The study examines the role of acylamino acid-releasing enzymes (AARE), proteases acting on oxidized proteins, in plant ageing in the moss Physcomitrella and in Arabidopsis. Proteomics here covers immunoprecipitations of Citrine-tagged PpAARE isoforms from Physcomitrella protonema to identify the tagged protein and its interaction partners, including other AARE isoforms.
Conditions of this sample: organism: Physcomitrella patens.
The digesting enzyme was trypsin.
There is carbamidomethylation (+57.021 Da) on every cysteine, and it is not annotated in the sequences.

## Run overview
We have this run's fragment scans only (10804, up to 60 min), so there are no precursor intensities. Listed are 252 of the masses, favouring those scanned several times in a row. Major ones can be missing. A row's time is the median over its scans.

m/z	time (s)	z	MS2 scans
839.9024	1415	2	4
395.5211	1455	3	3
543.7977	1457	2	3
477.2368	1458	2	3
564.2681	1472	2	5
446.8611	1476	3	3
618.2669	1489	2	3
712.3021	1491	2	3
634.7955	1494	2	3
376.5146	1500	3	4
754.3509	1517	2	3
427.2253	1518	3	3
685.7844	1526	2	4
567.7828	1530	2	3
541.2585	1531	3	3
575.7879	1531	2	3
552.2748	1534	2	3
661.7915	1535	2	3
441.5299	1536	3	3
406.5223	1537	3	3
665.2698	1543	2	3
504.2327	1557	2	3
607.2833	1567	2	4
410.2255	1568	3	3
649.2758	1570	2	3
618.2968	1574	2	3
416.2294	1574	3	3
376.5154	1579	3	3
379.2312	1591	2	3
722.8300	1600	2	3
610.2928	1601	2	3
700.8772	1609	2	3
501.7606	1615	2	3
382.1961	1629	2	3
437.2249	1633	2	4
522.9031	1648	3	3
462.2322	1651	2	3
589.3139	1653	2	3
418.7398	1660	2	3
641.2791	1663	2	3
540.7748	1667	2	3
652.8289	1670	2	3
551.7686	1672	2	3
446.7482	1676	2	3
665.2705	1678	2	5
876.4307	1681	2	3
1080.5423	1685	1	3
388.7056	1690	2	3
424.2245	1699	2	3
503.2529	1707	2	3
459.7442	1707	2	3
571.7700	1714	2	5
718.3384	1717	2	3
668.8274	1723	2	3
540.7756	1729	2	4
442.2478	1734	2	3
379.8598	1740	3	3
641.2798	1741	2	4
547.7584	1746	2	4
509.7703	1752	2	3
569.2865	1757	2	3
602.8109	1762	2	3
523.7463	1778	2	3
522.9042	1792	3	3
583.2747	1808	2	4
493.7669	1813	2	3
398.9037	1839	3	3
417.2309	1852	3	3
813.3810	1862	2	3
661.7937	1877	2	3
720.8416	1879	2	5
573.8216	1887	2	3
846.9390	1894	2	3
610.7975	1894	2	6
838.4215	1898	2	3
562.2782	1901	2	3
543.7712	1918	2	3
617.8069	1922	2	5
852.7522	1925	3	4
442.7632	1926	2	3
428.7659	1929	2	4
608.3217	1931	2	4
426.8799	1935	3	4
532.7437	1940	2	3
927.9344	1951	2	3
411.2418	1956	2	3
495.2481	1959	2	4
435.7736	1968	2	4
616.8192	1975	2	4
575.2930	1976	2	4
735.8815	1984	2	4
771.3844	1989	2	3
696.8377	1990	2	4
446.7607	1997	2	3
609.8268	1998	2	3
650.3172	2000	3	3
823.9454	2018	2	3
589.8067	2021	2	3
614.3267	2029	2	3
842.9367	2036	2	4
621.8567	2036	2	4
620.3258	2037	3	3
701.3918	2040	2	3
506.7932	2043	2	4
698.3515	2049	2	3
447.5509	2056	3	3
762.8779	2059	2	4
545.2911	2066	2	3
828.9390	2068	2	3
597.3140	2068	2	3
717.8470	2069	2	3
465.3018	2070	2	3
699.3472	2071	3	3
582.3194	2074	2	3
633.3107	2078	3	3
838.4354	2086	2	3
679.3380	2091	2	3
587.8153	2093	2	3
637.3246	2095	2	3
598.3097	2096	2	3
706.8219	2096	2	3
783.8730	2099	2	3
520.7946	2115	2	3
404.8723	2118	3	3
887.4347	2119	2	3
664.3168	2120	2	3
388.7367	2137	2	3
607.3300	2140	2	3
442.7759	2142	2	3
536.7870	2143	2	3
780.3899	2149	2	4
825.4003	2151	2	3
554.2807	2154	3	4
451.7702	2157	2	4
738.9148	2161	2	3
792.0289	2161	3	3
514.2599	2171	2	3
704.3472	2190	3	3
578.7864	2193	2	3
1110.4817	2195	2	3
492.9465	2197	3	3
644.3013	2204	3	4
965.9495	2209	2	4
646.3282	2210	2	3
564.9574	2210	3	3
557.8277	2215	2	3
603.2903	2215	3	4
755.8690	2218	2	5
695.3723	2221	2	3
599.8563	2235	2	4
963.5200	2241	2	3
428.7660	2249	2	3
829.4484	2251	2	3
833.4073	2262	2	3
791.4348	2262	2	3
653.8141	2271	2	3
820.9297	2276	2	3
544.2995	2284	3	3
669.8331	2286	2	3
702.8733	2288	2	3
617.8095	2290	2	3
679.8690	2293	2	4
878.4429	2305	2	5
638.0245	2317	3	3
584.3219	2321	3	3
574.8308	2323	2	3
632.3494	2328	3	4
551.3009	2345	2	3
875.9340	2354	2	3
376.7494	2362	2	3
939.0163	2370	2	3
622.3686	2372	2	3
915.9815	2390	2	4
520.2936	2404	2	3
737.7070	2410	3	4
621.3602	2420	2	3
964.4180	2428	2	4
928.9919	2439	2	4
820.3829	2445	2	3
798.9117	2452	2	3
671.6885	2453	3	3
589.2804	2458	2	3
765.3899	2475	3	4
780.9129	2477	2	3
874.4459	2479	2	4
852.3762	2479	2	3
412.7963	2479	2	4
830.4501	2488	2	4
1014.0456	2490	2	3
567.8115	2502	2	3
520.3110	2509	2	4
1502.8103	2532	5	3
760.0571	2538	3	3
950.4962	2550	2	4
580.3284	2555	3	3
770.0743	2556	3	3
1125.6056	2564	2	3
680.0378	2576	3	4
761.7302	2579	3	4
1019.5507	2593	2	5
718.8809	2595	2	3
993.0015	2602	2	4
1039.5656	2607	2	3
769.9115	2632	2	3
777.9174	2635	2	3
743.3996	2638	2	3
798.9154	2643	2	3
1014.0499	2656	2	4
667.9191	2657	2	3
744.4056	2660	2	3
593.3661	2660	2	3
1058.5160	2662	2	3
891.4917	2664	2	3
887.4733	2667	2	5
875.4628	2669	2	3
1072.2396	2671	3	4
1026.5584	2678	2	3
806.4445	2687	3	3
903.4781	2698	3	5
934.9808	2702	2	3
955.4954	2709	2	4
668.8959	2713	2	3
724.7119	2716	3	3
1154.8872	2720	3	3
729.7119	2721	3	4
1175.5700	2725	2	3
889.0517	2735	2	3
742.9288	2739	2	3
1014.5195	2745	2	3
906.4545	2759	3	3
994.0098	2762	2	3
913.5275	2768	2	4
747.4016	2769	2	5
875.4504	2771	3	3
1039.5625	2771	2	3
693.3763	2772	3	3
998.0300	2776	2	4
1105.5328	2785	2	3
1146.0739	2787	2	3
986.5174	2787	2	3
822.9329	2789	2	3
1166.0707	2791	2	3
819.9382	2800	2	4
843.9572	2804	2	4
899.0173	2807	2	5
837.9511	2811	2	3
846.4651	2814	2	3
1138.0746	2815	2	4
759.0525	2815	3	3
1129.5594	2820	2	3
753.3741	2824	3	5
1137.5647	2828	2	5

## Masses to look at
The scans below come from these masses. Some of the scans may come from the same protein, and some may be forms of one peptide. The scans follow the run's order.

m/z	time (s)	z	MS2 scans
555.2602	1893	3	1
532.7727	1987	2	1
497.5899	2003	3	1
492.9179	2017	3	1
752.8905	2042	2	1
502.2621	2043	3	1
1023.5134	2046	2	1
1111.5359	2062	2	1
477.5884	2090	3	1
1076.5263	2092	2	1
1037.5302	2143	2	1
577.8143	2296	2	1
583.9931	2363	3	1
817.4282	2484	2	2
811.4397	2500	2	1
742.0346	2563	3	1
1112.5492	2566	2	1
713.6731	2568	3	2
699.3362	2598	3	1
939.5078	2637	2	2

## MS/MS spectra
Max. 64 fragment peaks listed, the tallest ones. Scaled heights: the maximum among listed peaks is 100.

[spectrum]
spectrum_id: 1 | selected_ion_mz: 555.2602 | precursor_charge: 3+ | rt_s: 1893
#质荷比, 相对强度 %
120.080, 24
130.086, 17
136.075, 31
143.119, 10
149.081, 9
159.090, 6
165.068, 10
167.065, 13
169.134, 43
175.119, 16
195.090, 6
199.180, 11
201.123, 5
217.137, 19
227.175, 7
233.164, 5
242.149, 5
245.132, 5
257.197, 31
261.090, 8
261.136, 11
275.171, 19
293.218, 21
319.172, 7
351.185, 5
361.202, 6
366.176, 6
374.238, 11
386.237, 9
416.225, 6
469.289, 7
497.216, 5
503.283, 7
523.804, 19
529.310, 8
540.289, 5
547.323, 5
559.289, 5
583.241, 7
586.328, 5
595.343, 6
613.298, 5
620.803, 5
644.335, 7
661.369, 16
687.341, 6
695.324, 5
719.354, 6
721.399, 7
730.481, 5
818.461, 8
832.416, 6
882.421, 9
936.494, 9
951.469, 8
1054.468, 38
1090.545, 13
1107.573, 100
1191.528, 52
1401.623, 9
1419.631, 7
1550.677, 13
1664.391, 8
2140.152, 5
Candidate: LMEVHGDYSEEVGAK, confident, 99%
Source protein: Small ribosomal subunit protein eS1 (LOC112294934, A9RMS0, Physcomitrium patens)
Peak labels: y1-NH3+ at 130.086 | imm Y at 136.075 | y2-NH3+ at 201.123 | a2+ at 217.137 | b2+ at 245.132 | y3+ at 275.171 | internal EVH at 366.176 | y4+ at 374.238 | internal MEVH at 497.216 | y5+ at 503.283 | y7+ at 719.354 | y8+ at 882.421 | y10+ at 1054.468 | y11+ at 1191.528 | y13-H2O+ at 1401.623 | y13+ at 1419.631 | y14+ at 1550.677

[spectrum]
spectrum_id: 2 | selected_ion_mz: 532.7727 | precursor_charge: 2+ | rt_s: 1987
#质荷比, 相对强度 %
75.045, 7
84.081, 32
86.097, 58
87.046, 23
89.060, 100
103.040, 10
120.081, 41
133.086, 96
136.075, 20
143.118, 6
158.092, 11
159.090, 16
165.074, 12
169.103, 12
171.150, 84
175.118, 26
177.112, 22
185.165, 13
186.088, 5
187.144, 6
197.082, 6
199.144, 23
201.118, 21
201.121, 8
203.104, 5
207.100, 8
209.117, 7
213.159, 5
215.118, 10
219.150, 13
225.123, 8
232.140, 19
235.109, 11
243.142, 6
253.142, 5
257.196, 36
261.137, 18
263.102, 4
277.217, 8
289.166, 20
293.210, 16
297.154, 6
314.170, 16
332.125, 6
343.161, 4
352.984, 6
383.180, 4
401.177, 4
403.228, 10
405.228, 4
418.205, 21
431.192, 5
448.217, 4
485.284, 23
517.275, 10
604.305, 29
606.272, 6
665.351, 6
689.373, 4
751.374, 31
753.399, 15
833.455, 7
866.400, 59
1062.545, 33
Candidate: VVDFSVGEGR, confident, 99%
Source protein: Methyltransferase type 11 domain-containing protein (LOC112291881, A0A7I4AQR4, Physcomitrium patens)
Peak labels: imm F at 120.081 | y1-NH3+ at 158.092 | a2+ at 171.150 | y1+ at 175.118 | b2+ at 199.144 | y2+ at 232.140 | b3+ at 314.170 | internal VGEG at 343.161 | y4-NH3+ at 401.177 | y4+ at 418.205 | y5+ at 517.275 | y6+ at 604.305 | y7+ at 751.374 | y8+ at 866.400

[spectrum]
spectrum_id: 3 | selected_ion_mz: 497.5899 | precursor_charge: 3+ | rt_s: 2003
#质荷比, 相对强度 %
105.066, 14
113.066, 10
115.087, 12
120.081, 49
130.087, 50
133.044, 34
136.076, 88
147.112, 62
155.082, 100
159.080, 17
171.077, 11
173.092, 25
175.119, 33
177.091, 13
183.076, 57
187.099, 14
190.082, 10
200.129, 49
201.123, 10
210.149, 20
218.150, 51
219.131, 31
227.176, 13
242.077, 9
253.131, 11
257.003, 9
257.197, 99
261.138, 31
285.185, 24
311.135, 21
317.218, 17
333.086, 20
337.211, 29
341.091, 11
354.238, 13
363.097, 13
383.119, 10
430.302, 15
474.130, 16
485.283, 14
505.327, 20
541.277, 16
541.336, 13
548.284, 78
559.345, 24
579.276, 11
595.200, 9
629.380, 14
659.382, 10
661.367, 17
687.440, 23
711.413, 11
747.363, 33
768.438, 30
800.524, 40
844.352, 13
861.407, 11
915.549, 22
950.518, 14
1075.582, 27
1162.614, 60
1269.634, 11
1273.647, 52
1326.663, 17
Candidate: EAQSCDLKELVAK, confident, 99%
Source protein: a variant or close relative of Small ribosomal subunit protein eS1 (LOC112294934, A9RMS0, Physcomitrium patens)
Peak labels: y1-NH3+ at 130.087 | imm C(cam) at 133.044 | y1+ at 147.112 | a2+ at 173.092 | b2-H2O+ at 183.076 | y2-NH3+ at 201.123 | y2+ at 218.150 | b3-H2O+ at 311.135 | y3+ at 317.218 | internal SCD at 363.097 | y4+ at 430.302 | y5-H2O+ at 541.336 | y5+ at 559.345 | y6+ at 687.440 | y7+ at 800.524 | y8+ at 915.549 | y9+ at 1075.582 | y10+ at 1162.614 | y11-NH3+ at 1273.647

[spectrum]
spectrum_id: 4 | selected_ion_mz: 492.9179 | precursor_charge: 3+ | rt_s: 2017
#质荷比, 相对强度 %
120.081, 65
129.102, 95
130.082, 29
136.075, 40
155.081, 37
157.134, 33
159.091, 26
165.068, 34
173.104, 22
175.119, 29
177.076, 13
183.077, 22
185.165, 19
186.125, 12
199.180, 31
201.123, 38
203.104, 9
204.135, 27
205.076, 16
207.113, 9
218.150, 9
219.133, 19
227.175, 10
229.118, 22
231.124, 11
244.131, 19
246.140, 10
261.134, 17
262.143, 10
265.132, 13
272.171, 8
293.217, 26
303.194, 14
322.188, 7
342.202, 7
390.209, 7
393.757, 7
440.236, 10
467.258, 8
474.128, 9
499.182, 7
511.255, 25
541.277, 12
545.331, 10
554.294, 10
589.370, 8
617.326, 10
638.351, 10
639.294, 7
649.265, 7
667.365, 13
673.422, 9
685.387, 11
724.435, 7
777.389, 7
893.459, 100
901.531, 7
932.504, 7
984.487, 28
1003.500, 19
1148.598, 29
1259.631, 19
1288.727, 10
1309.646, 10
Candidate: EAQSCDLKELVGK, probable, 90%
Source protein: a variant or close relative of Small ribosomal subunit protein eS1 (LOC112294934, A9RMS0, Physcomitrium patens)
Peak labels: y1-H2O+ at 129.102 | b2-H2O+ at 183.077 | y2-H2O+ at 186.125 | y2+ at 204.135 | y7++ at 393.757 | y5+ at 545.331 | y6+ at 673.422 | y8+ at 901.531 | y10+ at 1148.598 | y11-NH3+ at 1259.631

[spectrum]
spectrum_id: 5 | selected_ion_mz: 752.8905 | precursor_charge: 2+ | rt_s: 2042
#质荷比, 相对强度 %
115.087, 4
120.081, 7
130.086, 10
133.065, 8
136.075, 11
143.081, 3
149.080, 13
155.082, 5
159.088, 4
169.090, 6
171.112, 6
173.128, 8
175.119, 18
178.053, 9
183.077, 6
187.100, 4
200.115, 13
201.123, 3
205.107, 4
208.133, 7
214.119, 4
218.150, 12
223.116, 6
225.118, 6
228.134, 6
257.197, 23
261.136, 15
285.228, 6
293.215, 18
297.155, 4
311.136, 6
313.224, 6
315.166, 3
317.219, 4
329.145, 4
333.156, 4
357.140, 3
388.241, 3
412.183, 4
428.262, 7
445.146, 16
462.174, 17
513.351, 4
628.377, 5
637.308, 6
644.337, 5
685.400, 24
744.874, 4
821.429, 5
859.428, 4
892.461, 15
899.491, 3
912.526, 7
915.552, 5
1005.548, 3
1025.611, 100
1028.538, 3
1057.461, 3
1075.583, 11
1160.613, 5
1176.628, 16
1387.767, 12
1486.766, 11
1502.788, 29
Candidate: EAQTCDLKELVAK, probable, 90%
Source protein: Small ribosomal subunit protein eS1 (LOC112294934, A9RMS0, Physcomitrium patens)
Peak labels: y1-NH3+ at 130.086 | b2-H2O+ at 183.077 | y2-NH3+ at 201.123 | y2+ at 218.150 | b3-H2O+ at 311.136 | y3+ at 317.219 | b3+ at 329.145 | b4-H2O+ at 412.183 | y11-NH3++ at 644.337 | y8+ at 915.552 | b9-H2O+ at 1057.461 | y9+ at 1075.583 | y10+ at 1176.628

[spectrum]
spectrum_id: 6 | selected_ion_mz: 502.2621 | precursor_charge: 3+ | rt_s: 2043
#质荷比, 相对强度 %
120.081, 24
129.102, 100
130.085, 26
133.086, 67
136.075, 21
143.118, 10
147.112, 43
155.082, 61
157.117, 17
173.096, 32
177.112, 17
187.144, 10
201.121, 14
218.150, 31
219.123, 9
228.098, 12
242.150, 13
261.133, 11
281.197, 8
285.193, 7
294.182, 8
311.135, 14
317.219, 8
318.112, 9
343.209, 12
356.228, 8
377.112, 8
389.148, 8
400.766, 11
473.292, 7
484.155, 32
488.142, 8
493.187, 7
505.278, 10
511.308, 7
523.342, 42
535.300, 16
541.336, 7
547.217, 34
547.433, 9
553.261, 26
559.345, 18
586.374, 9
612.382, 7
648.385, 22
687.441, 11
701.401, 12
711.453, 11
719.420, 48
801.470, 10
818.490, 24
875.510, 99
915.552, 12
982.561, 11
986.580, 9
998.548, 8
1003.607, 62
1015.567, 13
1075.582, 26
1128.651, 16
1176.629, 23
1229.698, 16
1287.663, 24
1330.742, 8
Same neutral mass as scan 5, in a different charge state and at about the same time. Shared peaks include scan 5's y2+, y3+, y8+, y9+ and y10+.
Candidate: EAQTCDLKELVAK, confident, 99%
Source protein: Small ribosomal subunit protein eS1 (LOC112294934, A9RMS0, Physcomitrium patens)
Peak labels: y1-H2O+ at 129.102 | y1-NH3+ at 130.085 | y1+ at 147.112 | y2-NH3+ at 201.121 | y2+ at 218.150 | b3-H2O+ at 311.135 | y3+ at 317.219 | internal TCD at 377.112 | internal CDL at 389.148 | y7++ at 400.766 | y5-H2O+ at 541.336 | y5+ at 559.345 | y6+ at 687.441 | y8+ at 915.552 | y9+ at 1075.582 | y10+ at 1176.629 | y11-NH3+ at 1287.663

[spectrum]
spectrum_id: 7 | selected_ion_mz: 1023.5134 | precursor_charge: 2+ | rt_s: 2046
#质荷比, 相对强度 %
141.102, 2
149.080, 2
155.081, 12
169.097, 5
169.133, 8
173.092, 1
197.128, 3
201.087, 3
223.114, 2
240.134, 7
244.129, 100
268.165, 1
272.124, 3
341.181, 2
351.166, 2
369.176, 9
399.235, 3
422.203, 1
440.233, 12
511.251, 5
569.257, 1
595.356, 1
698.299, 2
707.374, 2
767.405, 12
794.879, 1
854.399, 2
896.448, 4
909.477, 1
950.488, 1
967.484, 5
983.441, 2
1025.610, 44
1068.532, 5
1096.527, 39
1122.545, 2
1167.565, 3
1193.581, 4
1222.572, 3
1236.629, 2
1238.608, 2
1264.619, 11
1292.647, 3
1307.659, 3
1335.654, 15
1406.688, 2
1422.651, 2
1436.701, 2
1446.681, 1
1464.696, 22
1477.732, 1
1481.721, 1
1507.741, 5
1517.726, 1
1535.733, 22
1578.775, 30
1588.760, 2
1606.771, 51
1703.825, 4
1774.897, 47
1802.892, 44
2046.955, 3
Candidate: IERPVGDEAEPAAEAAPVPGA, confident, 99%
Source protein: a variant or close relative of Small ribosomal subunit protein eS1 (LOC112294934, A9RMS0, Physcomitrium patens)
Peak labels: internal PA-CO at 141.102 | internal PG at 155.081 | internal PA at 169.097 | internal PV-CO at 169.133 | internal EA-CO at 173.092 | internal PV at 197.128 | internal EA at 201.087 | internal PAA at 240.134 | y3+ at 244.129 | internal APV at 268.165 | internal VGD at 272.124 | internal PVGD at 369.176 | b3+ at 399.235 | internal PAAEAA at 511.251 | internal PVGDEA at 569.257 | b5+ at 595.356 | b7+ at 767.405 | b16-H2O++ at 794.879 | b8+ at 896.448 | y11+ at 950.488 | b9+ at 967.484 | a10+ at 1068.532 | b10+ at 1096.527 | b11+ at 1193.581 | a12+ at 1236.629 | b12+ at 1264.619 | a13+ at 1307.659 | b13+ at 1335.654 | a14+ at 1436.701 | b14-H2O+ at 1446.681 | b14+ at 1464.696 | a15+ at 1507.741 | b15-H2O+ at 1517.726 | b15+ at 1535.733 | a16+ at 1578.775 | b16-H2O+ at 1588.760 | b16+ at 1606.771 | b17+ at 1703.825 | a18+ at 1774.897 | b18+ at 1802.892

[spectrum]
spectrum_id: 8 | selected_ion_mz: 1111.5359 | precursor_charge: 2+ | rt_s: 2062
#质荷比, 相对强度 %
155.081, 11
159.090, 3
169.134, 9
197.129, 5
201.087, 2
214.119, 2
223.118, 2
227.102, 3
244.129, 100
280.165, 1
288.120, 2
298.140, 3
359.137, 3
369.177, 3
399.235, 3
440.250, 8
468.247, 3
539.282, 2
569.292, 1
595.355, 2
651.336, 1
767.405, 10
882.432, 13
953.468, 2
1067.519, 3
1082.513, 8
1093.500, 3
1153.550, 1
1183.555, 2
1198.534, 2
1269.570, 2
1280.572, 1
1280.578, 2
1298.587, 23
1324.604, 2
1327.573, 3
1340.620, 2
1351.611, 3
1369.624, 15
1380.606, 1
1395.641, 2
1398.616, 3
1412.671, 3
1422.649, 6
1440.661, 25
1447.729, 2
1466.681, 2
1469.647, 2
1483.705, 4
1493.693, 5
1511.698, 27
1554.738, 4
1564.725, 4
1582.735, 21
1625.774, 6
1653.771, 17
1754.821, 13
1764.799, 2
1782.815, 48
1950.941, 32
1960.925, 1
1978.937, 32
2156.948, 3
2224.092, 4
Candidate: IERPVGDDAETDAAAAAEPVPGA, probable, 90%; alternatively EIRPVGDDAETDAAAAAEPVPGA, unlikely, 5%
These differ by one swap of neighbours.
Source protein: Small ribosomal subunit protein eS1 (LOC112294934, A9RMS0, Physcomitrium patens)
Peak labels for the first candidate: internal PG at 155.081 | internal PV-CO at 169.134 | internal PV at 197.129 | internal AE at 201.087 | internal AAA at 214.119 | internal EP at 227.102 | y3+ at 244.129 | internal TDA at 288.120 | internal AEP at 298.140 | internal PVGD at 369.177 | b3+ at 399.235 | y5+ at 440.250 | y6+ at 569.292 | b5+ at 595.355 | b7+ at 767.405 | b8+ at 882.432 | b9+ at 953.468 | b10+ at 1082.513 | b11+ at 1183.555 | b12-H2O+ at 1280.578 | b12+ at 1298.587 | b13-H2O+ at 1351.611 | b13+ at 1369.624 | a14+ at 1412.671 | b14-H2O+ at 1422.649 | b14+ at 1440.661 | a15+ at 1483.705 | b15-H2O+ at 1493.693 | b15+ at 1511.698 | a16+ at 1554.738 | b16-H2O+ at 1564.725 | b16+ at 1582.735 | a17+ at 1625.774 | b17+ at 1653.771 | a18+ at 1754.821 | b18-H2O+ at 1764.799 | b18+ at 1782.815 | a20+ at 1950.941 | b20-H2O+ at 1960.925 | b20+ at 1978.937

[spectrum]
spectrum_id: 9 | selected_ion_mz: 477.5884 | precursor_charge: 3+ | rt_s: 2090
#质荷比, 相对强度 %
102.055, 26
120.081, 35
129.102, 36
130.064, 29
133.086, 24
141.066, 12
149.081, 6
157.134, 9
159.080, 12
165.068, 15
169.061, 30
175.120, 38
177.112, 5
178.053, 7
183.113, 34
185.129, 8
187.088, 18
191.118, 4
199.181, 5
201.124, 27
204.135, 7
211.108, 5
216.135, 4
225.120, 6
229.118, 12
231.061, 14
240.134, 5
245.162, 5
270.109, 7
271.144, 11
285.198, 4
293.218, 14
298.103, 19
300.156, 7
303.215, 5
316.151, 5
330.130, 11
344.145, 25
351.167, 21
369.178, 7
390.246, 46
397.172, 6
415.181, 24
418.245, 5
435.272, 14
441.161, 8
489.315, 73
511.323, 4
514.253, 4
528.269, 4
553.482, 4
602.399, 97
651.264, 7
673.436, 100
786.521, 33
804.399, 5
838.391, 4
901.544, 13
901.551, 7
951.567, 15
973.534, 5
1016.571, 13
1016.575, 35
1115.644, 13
Candidate: EGEVDDLALVSKR, confident, 99%
Source protein: Uncharacterized protein (LOC112284065, A9STI4, Physcomitrium patens)
Peak labels: a1+ at 102.055 | internal LA-CO at 157.134 | b2-H2O+ at 169.061 | y1+ at 175.120 | internal LA at 185.129 | internal EV-CO at 201.124 | internal EV-H2O at 211.108 | internal SK at 216.135 | internal EV at 229.118 | internal DD at 231.061 | y4++ at 245.162 | b3-H2O+ at 298.103 | internal DLA at 300.156 | y2+ at 303.215 | internal VDD at 330.130 | internal EVD at 344.145 | y3+ at 390.246 | b4-H2O+ at 397.172 | b4+ at 415.181 | y4+ at 489.315 | y5+ at 602.399 | y6+ at 673.436 | y7+ at 786.521 | y8+ at 901.544 | y9+ at 1016.575 | y10+ at 1115.644

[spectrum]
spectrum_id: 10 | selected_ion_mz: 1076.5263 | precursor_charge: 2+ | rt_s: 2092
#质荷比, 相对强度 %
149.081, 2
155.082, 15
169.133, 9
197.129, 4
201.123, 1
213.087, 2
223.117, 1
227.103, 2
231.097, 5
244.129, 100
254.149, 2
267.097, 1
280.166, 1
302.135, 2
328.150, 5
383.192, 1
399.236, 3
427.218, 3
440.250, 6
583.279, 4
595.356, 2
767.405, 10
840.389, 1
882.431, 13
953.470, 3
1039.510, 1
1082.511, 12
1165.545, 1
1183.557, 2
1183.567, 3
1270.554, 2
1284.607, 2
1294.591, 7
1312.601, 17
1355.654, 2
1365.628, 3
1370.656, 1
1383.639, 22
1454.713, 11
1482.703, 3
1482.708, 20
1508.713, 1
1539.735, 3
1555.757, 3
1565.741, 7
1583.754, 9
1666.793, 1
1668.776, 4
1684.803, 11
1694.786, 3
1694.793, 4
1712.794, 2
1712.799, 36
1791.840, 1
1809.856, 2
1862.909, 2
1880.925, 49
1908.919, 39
Candidate: IERPVGDDAETEAVTEPVPGA, confident, 99%
Source protein: a variant or close relative of Small ribosomal subunit protein eS1 (LOC112294934, A9RMS0, Physcomitrium patens)
Peak labels: internal PG at 155.082 | internal PV-CO at 169.133 | internal PV at 197.129 | internal VT at 201.123 | internal ET-H2O at 213.087 | internal EP at 227.103 | internal ET at 231.097 | y3+ at 244.129 | internal PVG at 254.149 | internal AET at 302.135 | internal TEP at 328.150 | b3+ at 399.236 | internal VTEP at 427.218 | y5+ at 440.250 | b11-H2O++ at 583.279 | b5+ at 595.356 | b7+ at 767.405 | b8+ at 882.431 | b9+ at 953.470 | b10+ at 1082.511 | b11-H2O+ at 1165.545 | b11+ at 1183.557 | a12+ at 1284.607 | b12-H2O+ at 1294.591 | b12+ at 1312.601 | b13-H2O+ at 1365.628 | b13+ at 1383.639 | a14+ at 1454.713 | b14+ at 1482.708 | a15+ at 1555.757 | b15-H2O+ at 1565.741 | b15+ at 1583.754 | a16+ at 1684.803 | b16-H2O+ at 1694.786 | b16+ at 1712.799 | b17-H2O+ at 1791.840 | b17+ at 1809.856 | a18+ at 1880.925 | b18+ at 1908.919

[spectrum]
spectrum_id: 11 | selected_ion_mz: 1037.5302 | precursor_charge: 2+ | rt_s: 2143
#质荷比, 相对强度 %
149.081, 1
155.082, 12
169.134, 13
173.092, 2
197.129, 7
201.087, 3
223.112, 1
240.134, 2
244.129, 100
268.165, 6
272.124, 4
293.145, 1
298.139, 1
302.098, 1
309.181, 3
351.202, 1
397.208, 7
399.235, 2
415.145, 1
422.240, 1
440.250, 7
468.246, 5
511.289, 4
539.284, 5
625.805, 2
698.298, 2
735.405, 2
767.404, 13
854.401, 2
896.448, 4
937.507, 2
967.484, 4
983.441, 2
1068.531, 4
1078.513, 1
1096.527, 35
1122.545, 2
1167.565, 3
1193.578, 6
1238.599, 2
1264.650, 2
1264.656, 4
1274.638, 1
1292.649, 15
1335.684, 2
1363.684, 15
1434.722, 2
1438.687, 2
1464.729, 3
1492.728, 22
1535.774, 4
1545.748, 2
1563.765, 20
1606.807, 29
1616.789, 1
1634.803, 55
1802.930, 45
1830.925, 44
Candidate: IERPVGDEAEPVAEAAPVPGA, confident, 99%
Source protein: a variant or close relative of Small ribosomal subunit protein eS1 (LOC112294934, A9RMS0, Physcomitrium patens)
Peak labels: internal PG at 155.082 | internal PV-CO at 169.134 | internal EA-CO at 173.092 | internal PV at 197.129 | internal EA at 201.087 | internal AAP at 240.134 | y3+ at 244.129 | internal PVA at 268.165 | internal VGD at 272.124 | internal AEP at 298.139 | internal GDE at 302.098 | internal PVPG at 351.202 | internal AEPV at 397.208 | b3+ at 399.235 | y5+ at 440.250 | internal PVAEA at 468.246 | y6+ at 511.289 | internal PVAEAA at 539.284 | b7+ at 767.404 | b8+ at 896.448 | b9+ at 967.484 | a10+ at 1068.531 | b10-H2O+ at 1078.513 | b10+ at 1096.527 | b11+ at 1193.578 | a12+ at 1264.656 | b12-H2O+ at 1274.638 | b12+ at 1292.649 | a13+ at 1335.684 | b13+ at 1363.684 | a14+ at 1464.729 | b14+ at 1492.728 | a15+ at 1535.774 | b15-H2O+ at 1545.748 | b15+ at 1563.765 | a16+ at 1606.807 | b16-H2O+ at 1616.789 | b16+ at 1634.803 | a18+ at 1802.930 | b18+ at 1830.925

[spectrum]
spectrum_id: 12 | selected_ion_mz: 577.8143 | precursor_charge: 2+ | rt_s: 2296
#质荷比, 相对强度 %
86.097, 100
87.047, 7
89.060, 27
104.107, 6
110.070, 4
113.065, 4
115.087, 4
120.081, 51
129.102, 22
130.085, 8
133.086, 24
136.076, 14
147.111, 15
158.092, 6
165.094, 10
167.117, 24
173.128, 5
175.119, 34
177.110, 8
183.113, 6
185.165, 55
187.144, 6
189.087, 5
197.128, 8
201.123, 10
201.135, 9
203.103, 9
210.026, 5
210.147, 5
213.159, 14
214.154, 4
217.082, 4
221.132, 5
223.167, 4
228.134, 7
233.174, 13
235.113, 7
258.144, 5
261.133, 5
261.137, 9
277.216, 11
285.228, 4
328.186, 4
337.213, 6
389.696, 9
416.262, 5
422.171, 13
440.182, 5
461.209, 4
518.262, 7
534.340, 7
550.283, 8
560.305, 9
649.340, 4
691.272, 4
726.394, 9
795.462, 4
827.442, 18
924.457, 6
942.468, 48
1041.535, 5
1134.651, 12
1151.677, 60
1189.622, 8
Candidate: LVDTFYQIR, confident, 99%
Source protein: Coatomer subunit beta (LOC112277242, A0A2K1IEH2, Physcomitrium patens)
Peak labels: imm L/I at 86.097 | imm F at 120.081 | imm Y at 136.076 | y1-NH3+ at 158.092 | y1+ at 175.119 | a2+ at 185.165 | internal DT-CO at 189.087 | b2+ at 213.159 | internal DT at 217.082 | b3+ at 328.186 | y3+ at 416.262 | y5+ at 726.394 | y6+ at 827.442 | y7-H2O+ at 924.457 | y7+ at 942.468 | y8+ at 1041.535

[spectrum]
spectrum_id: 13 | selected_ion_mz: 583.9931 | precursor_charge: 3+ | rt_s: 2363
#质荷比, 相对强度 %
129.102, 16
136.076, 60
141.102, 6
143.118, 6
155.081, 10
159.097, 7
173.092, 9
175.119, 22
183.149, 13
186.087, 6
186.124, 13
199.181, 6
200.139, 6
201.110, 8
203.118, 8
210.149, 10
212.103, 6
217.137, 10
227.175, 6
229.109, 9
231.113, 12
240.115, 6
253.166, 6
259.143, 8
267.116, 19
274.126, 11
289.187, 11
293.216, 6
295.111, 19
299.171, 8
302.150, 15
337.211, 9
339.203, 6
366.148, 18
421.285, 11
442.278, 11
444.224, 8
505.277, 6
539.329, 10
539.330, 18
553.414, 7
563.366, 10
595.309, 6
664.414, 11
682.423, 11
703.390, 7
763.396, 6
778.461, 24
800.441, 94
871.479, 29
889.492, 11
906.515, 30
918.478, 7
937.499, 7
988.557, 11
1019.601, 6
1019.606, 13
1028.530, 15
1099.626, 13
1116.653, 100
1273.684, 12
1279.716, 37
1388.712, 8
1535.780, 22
Candidate: ATQGIYPLQNTFIRK, confident, 99%
Source protein: Small ribosomal subunit protein eS1 (LOC112294934, A9RMS0, Physcomitrium patens)
Peak labels: y1-H2O+ at 129.102 | imm Y at 136.076 | b2-H2O+ at 155.081 | b2+ at 173.092 | y3-NH3++ at 200.139 | internal QGI at 299.171 | internal PLQ at 339.203 | y4+ at 563.366 | y5+ at 664.414 | y6+ at 778.461 | y7-NH3+ at 889.492 | y7+ at 906.515 | y8+ at 1019.601 | y9-NH3+ at 1099.626 | y9+ at 1116.653 | y10+ at 1279.716
Probable second peptide in the scan: M(+15.99)FAPTQIWR [z=2] - y1+ at 175.119 | b2+ at 295.111 | b3+ at 366.148 | y5+ at 703.390 | y6+ at 800.441 | y7+ at 871.479

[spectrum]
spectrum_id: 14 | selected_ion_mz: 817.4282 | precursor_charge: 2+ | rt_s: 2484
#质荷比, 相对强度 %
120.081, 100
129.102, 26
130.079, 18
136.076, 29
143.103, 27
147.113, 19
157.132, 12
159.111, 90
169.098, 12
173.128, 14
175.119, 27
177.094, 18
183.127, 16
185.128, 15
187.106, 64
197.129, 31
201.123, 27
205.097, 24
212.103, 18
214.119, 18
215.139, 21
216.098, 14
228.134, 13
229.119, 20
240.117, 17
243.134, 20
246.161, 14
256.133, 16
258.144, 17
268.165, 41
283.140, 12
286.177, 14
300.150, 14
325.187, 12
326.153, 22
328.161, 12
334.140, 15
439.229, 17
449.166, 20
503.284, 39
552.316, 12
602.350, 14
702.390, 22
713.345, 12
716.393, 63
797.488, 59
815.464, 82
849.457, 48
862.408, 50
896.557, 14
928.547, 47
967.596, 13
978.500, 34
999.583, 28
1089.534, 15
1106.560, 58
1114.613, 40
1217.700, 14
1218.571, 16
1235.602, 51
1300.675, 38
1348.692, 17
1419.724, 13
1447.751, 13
Candidate: SVFGEDALVNVNIEK, confident, 99%
Source protein: Coatomer subunit beta (LOC112277242, A0A2K1IEH2, Physcomitrium patens)
Peak labels: imm F at 120.081 | y1-H2O+ at 129.102 | y1+ at 147.113 | a2+ at 159.111 | b2-H2O+ at 169.098 | b2+ at 187.106 | y2-H2O+ at 258.144 | internal NVN at 328.161 | internal FGE at 334.140 | internal FGED at 449.166 | y4+ at 503.284 | y5+ at 602.350 | y6+ at 716.393 | y7+ at 815.464 | y8+ at 928.547 | y9+ at 999.583 | y10+ at 1114.613 | y12+ at 1300.675 | y13+ at 1447.751

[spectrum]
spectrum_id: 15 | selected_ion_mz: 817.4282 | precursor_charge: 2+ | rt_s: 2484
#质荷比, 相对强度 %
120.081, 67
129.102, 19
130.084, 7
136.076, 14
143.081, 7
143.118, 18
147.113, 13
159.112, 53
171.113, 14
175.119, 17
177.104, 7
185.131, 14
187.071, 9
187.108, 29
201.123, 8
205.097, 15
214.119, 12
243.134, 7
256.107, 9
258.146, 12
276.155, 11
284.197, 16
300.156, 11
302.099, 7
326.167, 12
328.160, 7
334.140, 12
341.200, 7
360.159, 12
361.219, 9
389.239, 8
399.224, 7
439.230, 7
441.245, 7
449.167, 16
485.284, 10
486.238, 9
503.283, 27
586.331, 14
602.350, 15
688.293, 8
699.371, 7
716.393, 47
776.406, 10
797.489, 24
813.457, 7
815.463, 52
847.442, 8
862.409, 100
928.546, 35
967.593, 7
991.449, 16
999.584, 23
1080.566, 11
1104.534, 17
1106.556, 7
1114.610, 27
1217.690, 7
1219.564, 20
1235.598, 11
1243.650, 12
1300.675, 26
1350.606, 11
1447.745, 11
The same precursor as scan 14 and at about the same time. The peaks in common include scan 14's y5+, y6+, y7+, y8+, y9+, y10+, y12+ and y13+.
Candidate: SVFGEDALVNVNIEK, confident, 99%
Source protein: Coatomer subunit beta (LOC112277242, A0A2K1IEH2, Physcomitrium patens)
Peak labels: imm F at 120.081 | y1-H2O+ at 129.102 | y1-NH3+ at 130.084 | y1+ at 147.113 | a2+ at 159.112 | internal FG-CO at 177.104 | internal GE at 187.071 | b2+ at 187.108 | internal FG at 205.097 | internal VN at 214.119 | internal IE at 243.134 | y2-H2O+ at 258.146 | y2+ at 276.155 | internal ALV at 284.197 | internal DAL at 300.156 | internal GED at 302.099 | internal NVN at 328.160 | internal FGE at 334.140 | y3+ at 389.239 | internal DALV at 399.224 | internal NVNI at 441.245 | internal FGED at 449.167 | y4+ at 503.283 | y5+ at 602.350 | b7-H2O+ at 688.293 | y6-NH3+ at 699.371 | y6+ at 716.393 | y7+ at 815.463 | y8+ at 928.546 | y9+ at 999.584 | y10+ at 1114.610 | y11+ at 1243.650 | y12+ at 1300.675 | y13+ at 1447.745

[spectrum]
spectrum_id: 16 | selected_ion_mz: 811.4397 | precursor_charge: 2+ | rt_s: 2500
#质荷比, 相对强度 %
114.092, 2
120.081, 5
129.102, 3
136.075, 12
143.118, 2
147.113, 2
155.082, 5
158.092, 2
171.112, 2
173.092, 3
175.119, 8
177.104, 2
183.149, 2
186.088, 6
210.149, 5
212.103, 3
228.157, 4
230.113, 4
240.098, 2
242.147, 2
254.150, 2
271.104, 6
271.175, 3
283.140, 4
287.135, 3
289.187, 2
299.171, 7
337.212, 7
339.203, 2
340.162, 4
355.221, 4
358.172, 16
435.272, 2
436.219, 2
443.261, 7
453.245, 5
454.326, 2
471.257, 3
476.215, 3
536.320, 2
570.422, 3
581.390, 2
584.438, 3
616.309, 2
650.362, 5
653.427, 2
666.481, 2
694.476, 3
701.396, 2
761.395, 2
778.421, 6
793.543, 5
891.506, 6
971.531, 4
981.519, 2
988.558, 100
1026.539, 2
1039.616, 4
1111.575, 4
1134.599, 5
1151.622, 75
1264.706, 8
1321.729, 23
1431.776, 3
Compared with scan 13, the neutral mass is about 128.09 Da lighter. Recurring here: scan 13's b2+. Moved by the same mass: scan 13's y4+ to 435.272 (y3+ here), y5+ to 536.320 (y4+ here), y6+ to 650.362 (y5+ here), y7+ to 778.421 (y6+ here), y8+ to 891.506 (y7+ here).
Candidate: ATQGIYPLQNTFIR, confident, 99%
Source protein: Small ribosomal subunit protein eS1 (LOC112294934, A9RMS0, Physcomitrium patens)
Peak labels: imm F at 120.081 | imm Y at 136.075 | internal GI-CO at 143.118 | b2-H2O+ at 155.082 | y1-NH3+ at 158.092 | internal GI at 171.112 | b2+ at 173.092 | y1+ at 175.119 | internal QG at 186.088 | internal TQ-H2O at 212.103 | internal TQ at 230.113 | y2-NH3+ at 271.175 | b3-H2O+ at 283.140 | internal TQG at 287.135 | internal QGI at 299.171 | internal PLQ at 339.203 | b4-H2O+ at 340.162 | b4+ at 358.172 | y3+ at 435.272 | a5+ at 443.261 | b5-H2O+ at 453.245 | b5+ at 471.257 | y4+ at 536.320 | b6-H2O+ at 616.309 | y5+ at 650.362 | y6-NH3+ at 761.395 | y6+ at 778.421 | y7+ at 891.506 | y8-NH3+ at 971.531 | y8+ at 988.558 | y9-NH3+ at 1134.599 | y9+ at 1151.622 | y10+ at 1264.706 | y11+ at 1321.729 | y12-H2O+ at 1431.776

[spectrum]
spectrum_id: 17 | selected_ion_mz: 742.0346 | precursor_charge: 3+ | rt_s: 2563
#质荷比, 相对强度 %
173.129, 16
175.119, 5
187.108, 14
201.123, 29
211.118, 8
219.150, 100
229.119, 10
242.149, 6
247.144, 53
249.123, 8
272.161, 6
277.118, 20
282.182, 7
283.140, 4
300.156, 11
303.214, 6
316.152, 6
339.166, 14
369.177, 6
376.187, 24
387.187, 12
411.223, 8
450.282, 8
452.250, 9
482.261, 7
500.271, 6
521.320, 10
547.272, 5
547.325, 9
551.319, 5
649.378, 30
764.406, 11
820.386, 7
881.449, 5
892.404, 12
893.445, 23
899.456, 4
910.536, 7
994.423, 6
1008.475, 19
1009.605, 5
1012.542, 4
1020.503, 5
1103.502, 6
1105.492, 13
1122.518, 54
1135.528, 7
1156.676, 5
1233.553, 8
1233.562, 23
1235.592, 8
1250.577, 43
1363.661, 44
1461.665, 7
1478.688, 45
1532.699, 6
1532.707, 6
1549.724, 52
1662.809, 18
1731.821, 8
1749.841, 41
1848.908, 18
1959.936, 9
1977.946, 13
Candidate: VFEVSLADLQNDEDQAFRK, confident, 99%
Source protein: Small ribosomal subunit protein eS1 (LOC112294934, A9RMS0, Physcomitrium patens)
Peak labels: internal SL-CO at 173.129 | internal VS at 187.108 | internal SL at 201.123 | a2+ at 219.150 | internal EV at 229.119 | internal LQ at 242.149 | b2+ at 247.144 | internal FE-CO at 249.123 | internal SLA at 272.161 | internal FE at 277.118 | internal LAD at 300.156 | y2+ at 303.214 | internal EVS at 316.152 | b3+ at 376.187 | internal SLAD at 387.187 | y3+ at 450.282 | y4+ at 521.320 | y5+ at 649.378 | y6+ at 764.406 | y7+ at 893.445 | y8+ at 1008.475 | y9-NH3+ at 1105.492 | y9+ at 1122.518 | y10-NH3+ at 1233.553 | y10+ at 1250.577 | y11+ at 1363.661 | y12-NH3+ at 1461.665 | y12+ at 1478.688 | y13-NH3+ at 1532.699 | y13+ at 1549.724 | y14+ at 1662.809 | y15-H2O+ at 1731.821 | y15+ at 1749.841 | y16+ at 1848.908 | y17-H2O+ at 1959.936 | y17+ at 1977.946
Probable second peptide in the scan: FVVDSICLDGKDL [z=2] - y5+ at 547.272 | y7+ at 820.386 | y9+ at 1020.503 | y10+ at 1135.528

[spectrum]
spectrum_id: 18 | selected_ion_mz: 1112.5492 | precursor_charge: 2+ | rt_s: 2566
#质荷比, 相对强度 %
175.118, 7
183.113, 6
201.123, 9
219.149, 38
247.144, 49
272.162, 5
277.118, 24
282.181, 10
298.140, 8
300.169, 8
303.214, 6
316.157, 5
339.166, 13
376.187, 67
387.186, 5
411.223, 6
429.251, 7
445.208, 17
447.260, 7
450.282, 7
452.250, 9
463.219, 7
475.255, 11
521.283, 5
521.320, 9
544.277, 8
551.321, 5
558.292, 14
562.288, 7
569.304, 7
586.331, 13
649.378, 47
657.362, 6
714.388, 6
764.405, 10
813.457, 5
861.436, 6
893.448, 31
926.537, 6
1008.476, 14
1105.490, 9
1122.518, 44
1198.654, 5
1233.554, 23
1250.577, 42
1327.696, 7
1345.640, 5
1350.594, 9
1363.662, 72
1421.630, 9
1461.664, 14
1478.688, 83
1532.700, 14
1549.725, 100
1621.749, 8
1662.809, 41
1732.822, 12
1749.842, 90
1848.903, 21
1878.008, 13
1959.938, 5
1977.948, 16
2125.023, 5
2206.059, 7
Same neutral mass as scan 17, in a different charge state and at about the same time. Recurring here: scan 17's y10+, y11+, y12+, y13+, y14+, y15+, y16+ and y17+.
Candidate: VFEVSLADLQNDEDQAFRK, confident, 99%
Source protein: Small ribosomal subunit protein eS1 (LOC112294934, A9RMS0, Physcomitrium patens)
Peak labels: internal SL-H2O at 183.113 | internal SL at 201.123 | a2+ at 219.149 | b2+ at 247.144 | internal SLA at 272.162 | internal FE at 277.118 | y2+ at 303.214 | b3+ at 376.187 | internal SLAD at 387.186 | a4+ at 447.260 | y3+ at 450.282 | internal FEVS at 463.219 | b4+ at 475.255 | y4+ at 521.320 | b5-H2O+ at 544.277 | b5+ at 562.288 | y5+ at 649.378 | b6-H2O+ at 657.362 | y6+ at 764.405 | b8+ at 861.436 | y7+ at 893.448 | y8+ at 1008.476 | y9-NH3+ at 1105.490 | y9+ at 1122.518 | y10-NH3+ at 1233.554 | y10+ at 1250.577 | y11-H2O+ at 1345.640 | y11+ at 1363.662 | y12-NH3+ at 1461.664 | y12+ at 1478.688 | y13-NH3+ at 1532.700 | y13+ at 1549.725 | y14+ at 1662.809 | y15-NH3+ at 1732.822 | y15+ at 1749.842 | y16+ at 1848.903 | y17-H2O+ at 1959.938 | y17+ at 1977.948 | y18+ at 2125.023

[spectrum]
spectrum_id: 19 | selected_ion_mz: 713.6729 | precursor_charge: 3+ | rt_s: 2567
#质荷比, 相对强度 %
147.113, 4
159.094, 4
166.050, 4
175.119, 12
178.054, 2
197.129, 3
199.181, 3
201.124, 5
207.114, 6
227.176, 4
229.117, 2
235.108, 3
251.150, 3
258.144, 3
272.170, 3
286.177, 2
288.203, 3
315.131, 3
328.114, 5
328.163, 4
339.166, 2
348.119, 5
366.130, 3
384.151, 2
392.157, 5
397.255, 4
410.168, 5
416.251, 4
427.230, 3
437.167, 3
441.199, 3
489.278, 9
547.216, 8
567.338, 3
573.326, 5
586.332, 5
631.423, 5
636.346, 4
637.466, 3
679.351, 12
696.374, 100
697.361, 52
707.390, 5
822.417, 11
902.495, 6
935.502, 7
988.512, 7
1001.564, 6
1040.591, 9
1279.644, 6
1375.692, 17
Candidate: AQDSYAQPDDLIDFYHLK, probable, 90%
Source protein: Coatomer subunit beta (LOC112277242, A0A2K1IEH2, Physcomitrium patens)
Peak labels: y1+ at 147.113 | b3+ at 315.131 | b4-H2O+ at 384.151 | y3+ at 397.255 | b5-H2O+ at 547.216 | y11-H2O++ at 679.351 | y5+ at 707.390 | y6+ at 822.417 | y7+ at 935.502 | y11+ at 1375.692

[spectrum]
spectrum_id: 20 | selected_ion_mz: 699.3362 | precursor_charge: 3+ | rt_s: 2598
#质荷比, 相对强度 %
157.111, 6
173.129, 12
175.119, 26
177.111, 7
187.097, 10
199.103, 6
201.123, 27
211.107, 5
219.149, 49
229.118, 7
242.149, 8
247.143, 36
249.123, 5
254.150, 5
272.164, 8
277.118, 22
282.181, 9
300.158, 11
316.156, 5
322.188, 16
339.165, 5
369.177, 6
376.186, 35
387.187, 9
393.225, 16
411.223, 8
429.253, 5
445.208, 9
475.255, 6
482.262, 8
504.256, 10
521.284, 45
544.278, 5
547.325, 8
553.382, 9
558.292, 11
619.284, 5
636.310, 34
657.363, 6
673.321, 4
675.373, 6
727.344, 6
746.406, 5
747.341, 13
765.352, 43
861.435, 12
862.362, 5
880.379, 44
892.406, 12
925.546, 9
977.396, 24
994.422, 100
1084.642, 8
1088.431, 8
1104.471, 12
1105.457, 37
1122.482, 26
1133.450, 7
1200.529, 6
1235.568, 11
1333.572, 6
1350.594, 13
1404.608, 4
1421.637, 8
Relative to scan 17, this peptide measures about 128.10 Da lighter. Recurring here: scan 17's b2+ and b3+. Moved by the same mass: that scan's y2+ to 175.119 (y1+ here), y3+ to 322.188 (y2+ here), y4+ to 393.225 (y3+ here), y5+ to 521.284 (y4+ here), y6+ to 636.310 (y5+ here).
Candidate: VFEVSLADLQNDEDQAFR, confident, 99%
Source protein: Small ribosomal subunit protein eS1 (LOC112294934, A9RMS0, Physcomitrium patens)
Peak labels: internal SL-CO at 173.129 | y1+ at 175.119 | internal SL at 201.123 | internal EV-H2O at 211.107 | a2+ at 219.149 | internal EV at 229.118 | internal LQ at 242.149 | b2+ at 247.143 | internal FE-CO at 249.123 | internal FE at 277.118 | internal LAD at 300.158 | y2+ at 322.188 | b3+ at 376.186 | internal SLAD at 387.187 | y3+ at 393.225 | b4+ at 475.255 | y4-NH3+ at 504.256 | y4+ at 521.284 | b5-H2O+ at 544.278 | y5-NH3+ at 619.284 | y5+ at 636.310 | b6-H2O+ at 657.363 | b6+ at 675.373 | b7+ at 746.406 | y6-H2O+ at 747.341 | y6+ at 765.352 | b8+ at 861.435 | y7-H2O+ at 862.362 | y7+ at 880.379 | y8-NH3+ at 977.396 | y8+ at 994.422 | y9-H2O+ at 1104.471 | y9-NH3+ at 1105.457 | y9+ at 1122.482 | y10+ at 1235.568 | y11-NH3+ at 1333.572 | y11+ at 1350.594 | y12-NH3+ at 1404.608 | y12+ at 1421.637

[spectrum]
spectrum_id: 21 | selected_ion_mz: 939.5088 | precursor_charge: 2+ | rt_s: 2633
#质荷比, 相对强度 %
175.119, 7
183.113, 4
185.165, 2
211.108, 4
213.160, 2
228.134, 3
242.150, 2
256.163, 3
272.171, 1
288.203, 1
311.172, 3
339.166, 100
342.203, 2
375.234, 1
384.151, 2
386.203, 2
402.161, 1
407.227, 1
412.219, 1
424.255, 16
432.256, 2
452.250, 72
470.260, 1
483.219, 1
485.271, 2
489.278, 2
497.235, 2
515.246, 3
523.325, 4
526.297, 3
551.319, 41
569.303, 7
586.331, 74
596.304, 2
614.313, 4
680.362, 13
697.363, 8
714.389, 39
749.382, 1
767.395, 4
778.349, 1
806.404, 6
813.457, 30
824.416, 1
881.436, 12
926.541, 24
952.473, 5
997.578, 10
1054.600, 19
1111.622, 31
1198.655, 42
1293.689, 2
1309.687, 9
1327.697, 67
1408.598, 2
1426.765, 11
Candidate: no reliable match

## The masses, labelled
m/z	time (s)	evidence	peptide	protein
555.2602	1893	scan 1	LMEVHGDYSEEVGAK	Small ribosomal subunit protein eS1 (A9RMS0)
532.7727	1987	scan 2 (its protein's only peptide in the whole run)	VVDFSVGEGR	Methyltransferase type 11 domain-containing protein (A0A7I4AQR4) (rests on one peptide)
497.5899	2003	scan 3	EAQSCDLKELVAK	a variant or close relative of Small ribosomal subunit protein eS1 (A9RMS0)
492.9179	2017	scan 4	EAQSCDLKELVGK	a variant or close relative of Small ribosomal subunit protein eS1 (A9RMS0)
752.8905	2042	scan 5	EAQTCDLKELVAK	Small ribosomal subunit protein eS1 (A9RMS0)
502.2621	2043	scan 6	EAQTCDLKELVAK	Small ribosomal subunit protein eS1 (A9RMS0)
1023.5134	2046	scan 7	IERPVGDEAEPAAEAAPVPGA	a variant or close relative of Small ribosomal subunit protein eS1 (A9RMS0)
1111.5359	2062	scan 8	IERPVGDDAETDAAAAAEPVPGA	Small ribosomal subunit protein eS1 (A9RMS0)
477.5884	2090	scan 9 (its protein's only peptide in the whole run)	EGEVDDLALVSKR	Uncharacterized protein (A9STI4) (rests on one peptide)
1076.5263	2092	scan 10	IERPVGDDAETEAVTEPVPGA	a variant or close relative of Small ribosomal subunit protein eS1 (A9RMS0)
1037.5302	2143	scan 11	IERPVGDEAEPVAEAAPVPGA	a variant or close relative of Small ribosomal subunit protein eS1 (A9RMS0)
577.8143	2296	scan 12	LVDTFYQIR	Coatomer subunit beta (A0A2K1IEH2)
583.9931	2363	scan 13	ATQGIYPLQNTFIRK	Small ribosomal subunit protein eS1 (A9RMS0)
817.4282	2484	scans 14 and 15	SVFGEDALVNVNIEK	Coatomer subunit beta (A0A2K1IEH2)
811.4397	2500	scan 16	ATQGIYPLQNTFIR	Small ribosomal subunit protein eS1 (A9RMS0)
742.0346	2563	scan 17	VFEVSLADLQNDEDQAFRK	Small ribosomal subunit protein eS1 (A9RMS0)
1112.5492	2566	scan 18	VFEVSLADLQNDEDQAFRK	Small ribosomal subunit protein eS1 (A9RMS0)
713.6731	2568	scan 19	AQDSYAQPDDLIDFYHLK	Coatomer subunit beta (A0A2K1IEH2)
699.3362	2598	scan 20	VFEVSLADLQNDEDQAFR	Small ribosomal subunit protein eS1 (A9RMS0)
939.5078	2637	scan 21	unknown	-

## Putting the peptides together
- Scans 1, 3, 4, 5, 6, 7, 8, 10, 11, 13, 16, 17, 18 and 20: 12 peptides of Small ribosomal subunit protein eS1 (LOC112294934, A9RMS0, Physcomitrium patens) or of its close relatives.
- Scans 12, 14, 15 and 19: 3 peptides of Coatomer subunit beta (LOC112277242, A0A2K1IEH2, Physcomitrium patens). These scans cover residues 440-448, 671-688 and 907-921 of its 954 residues.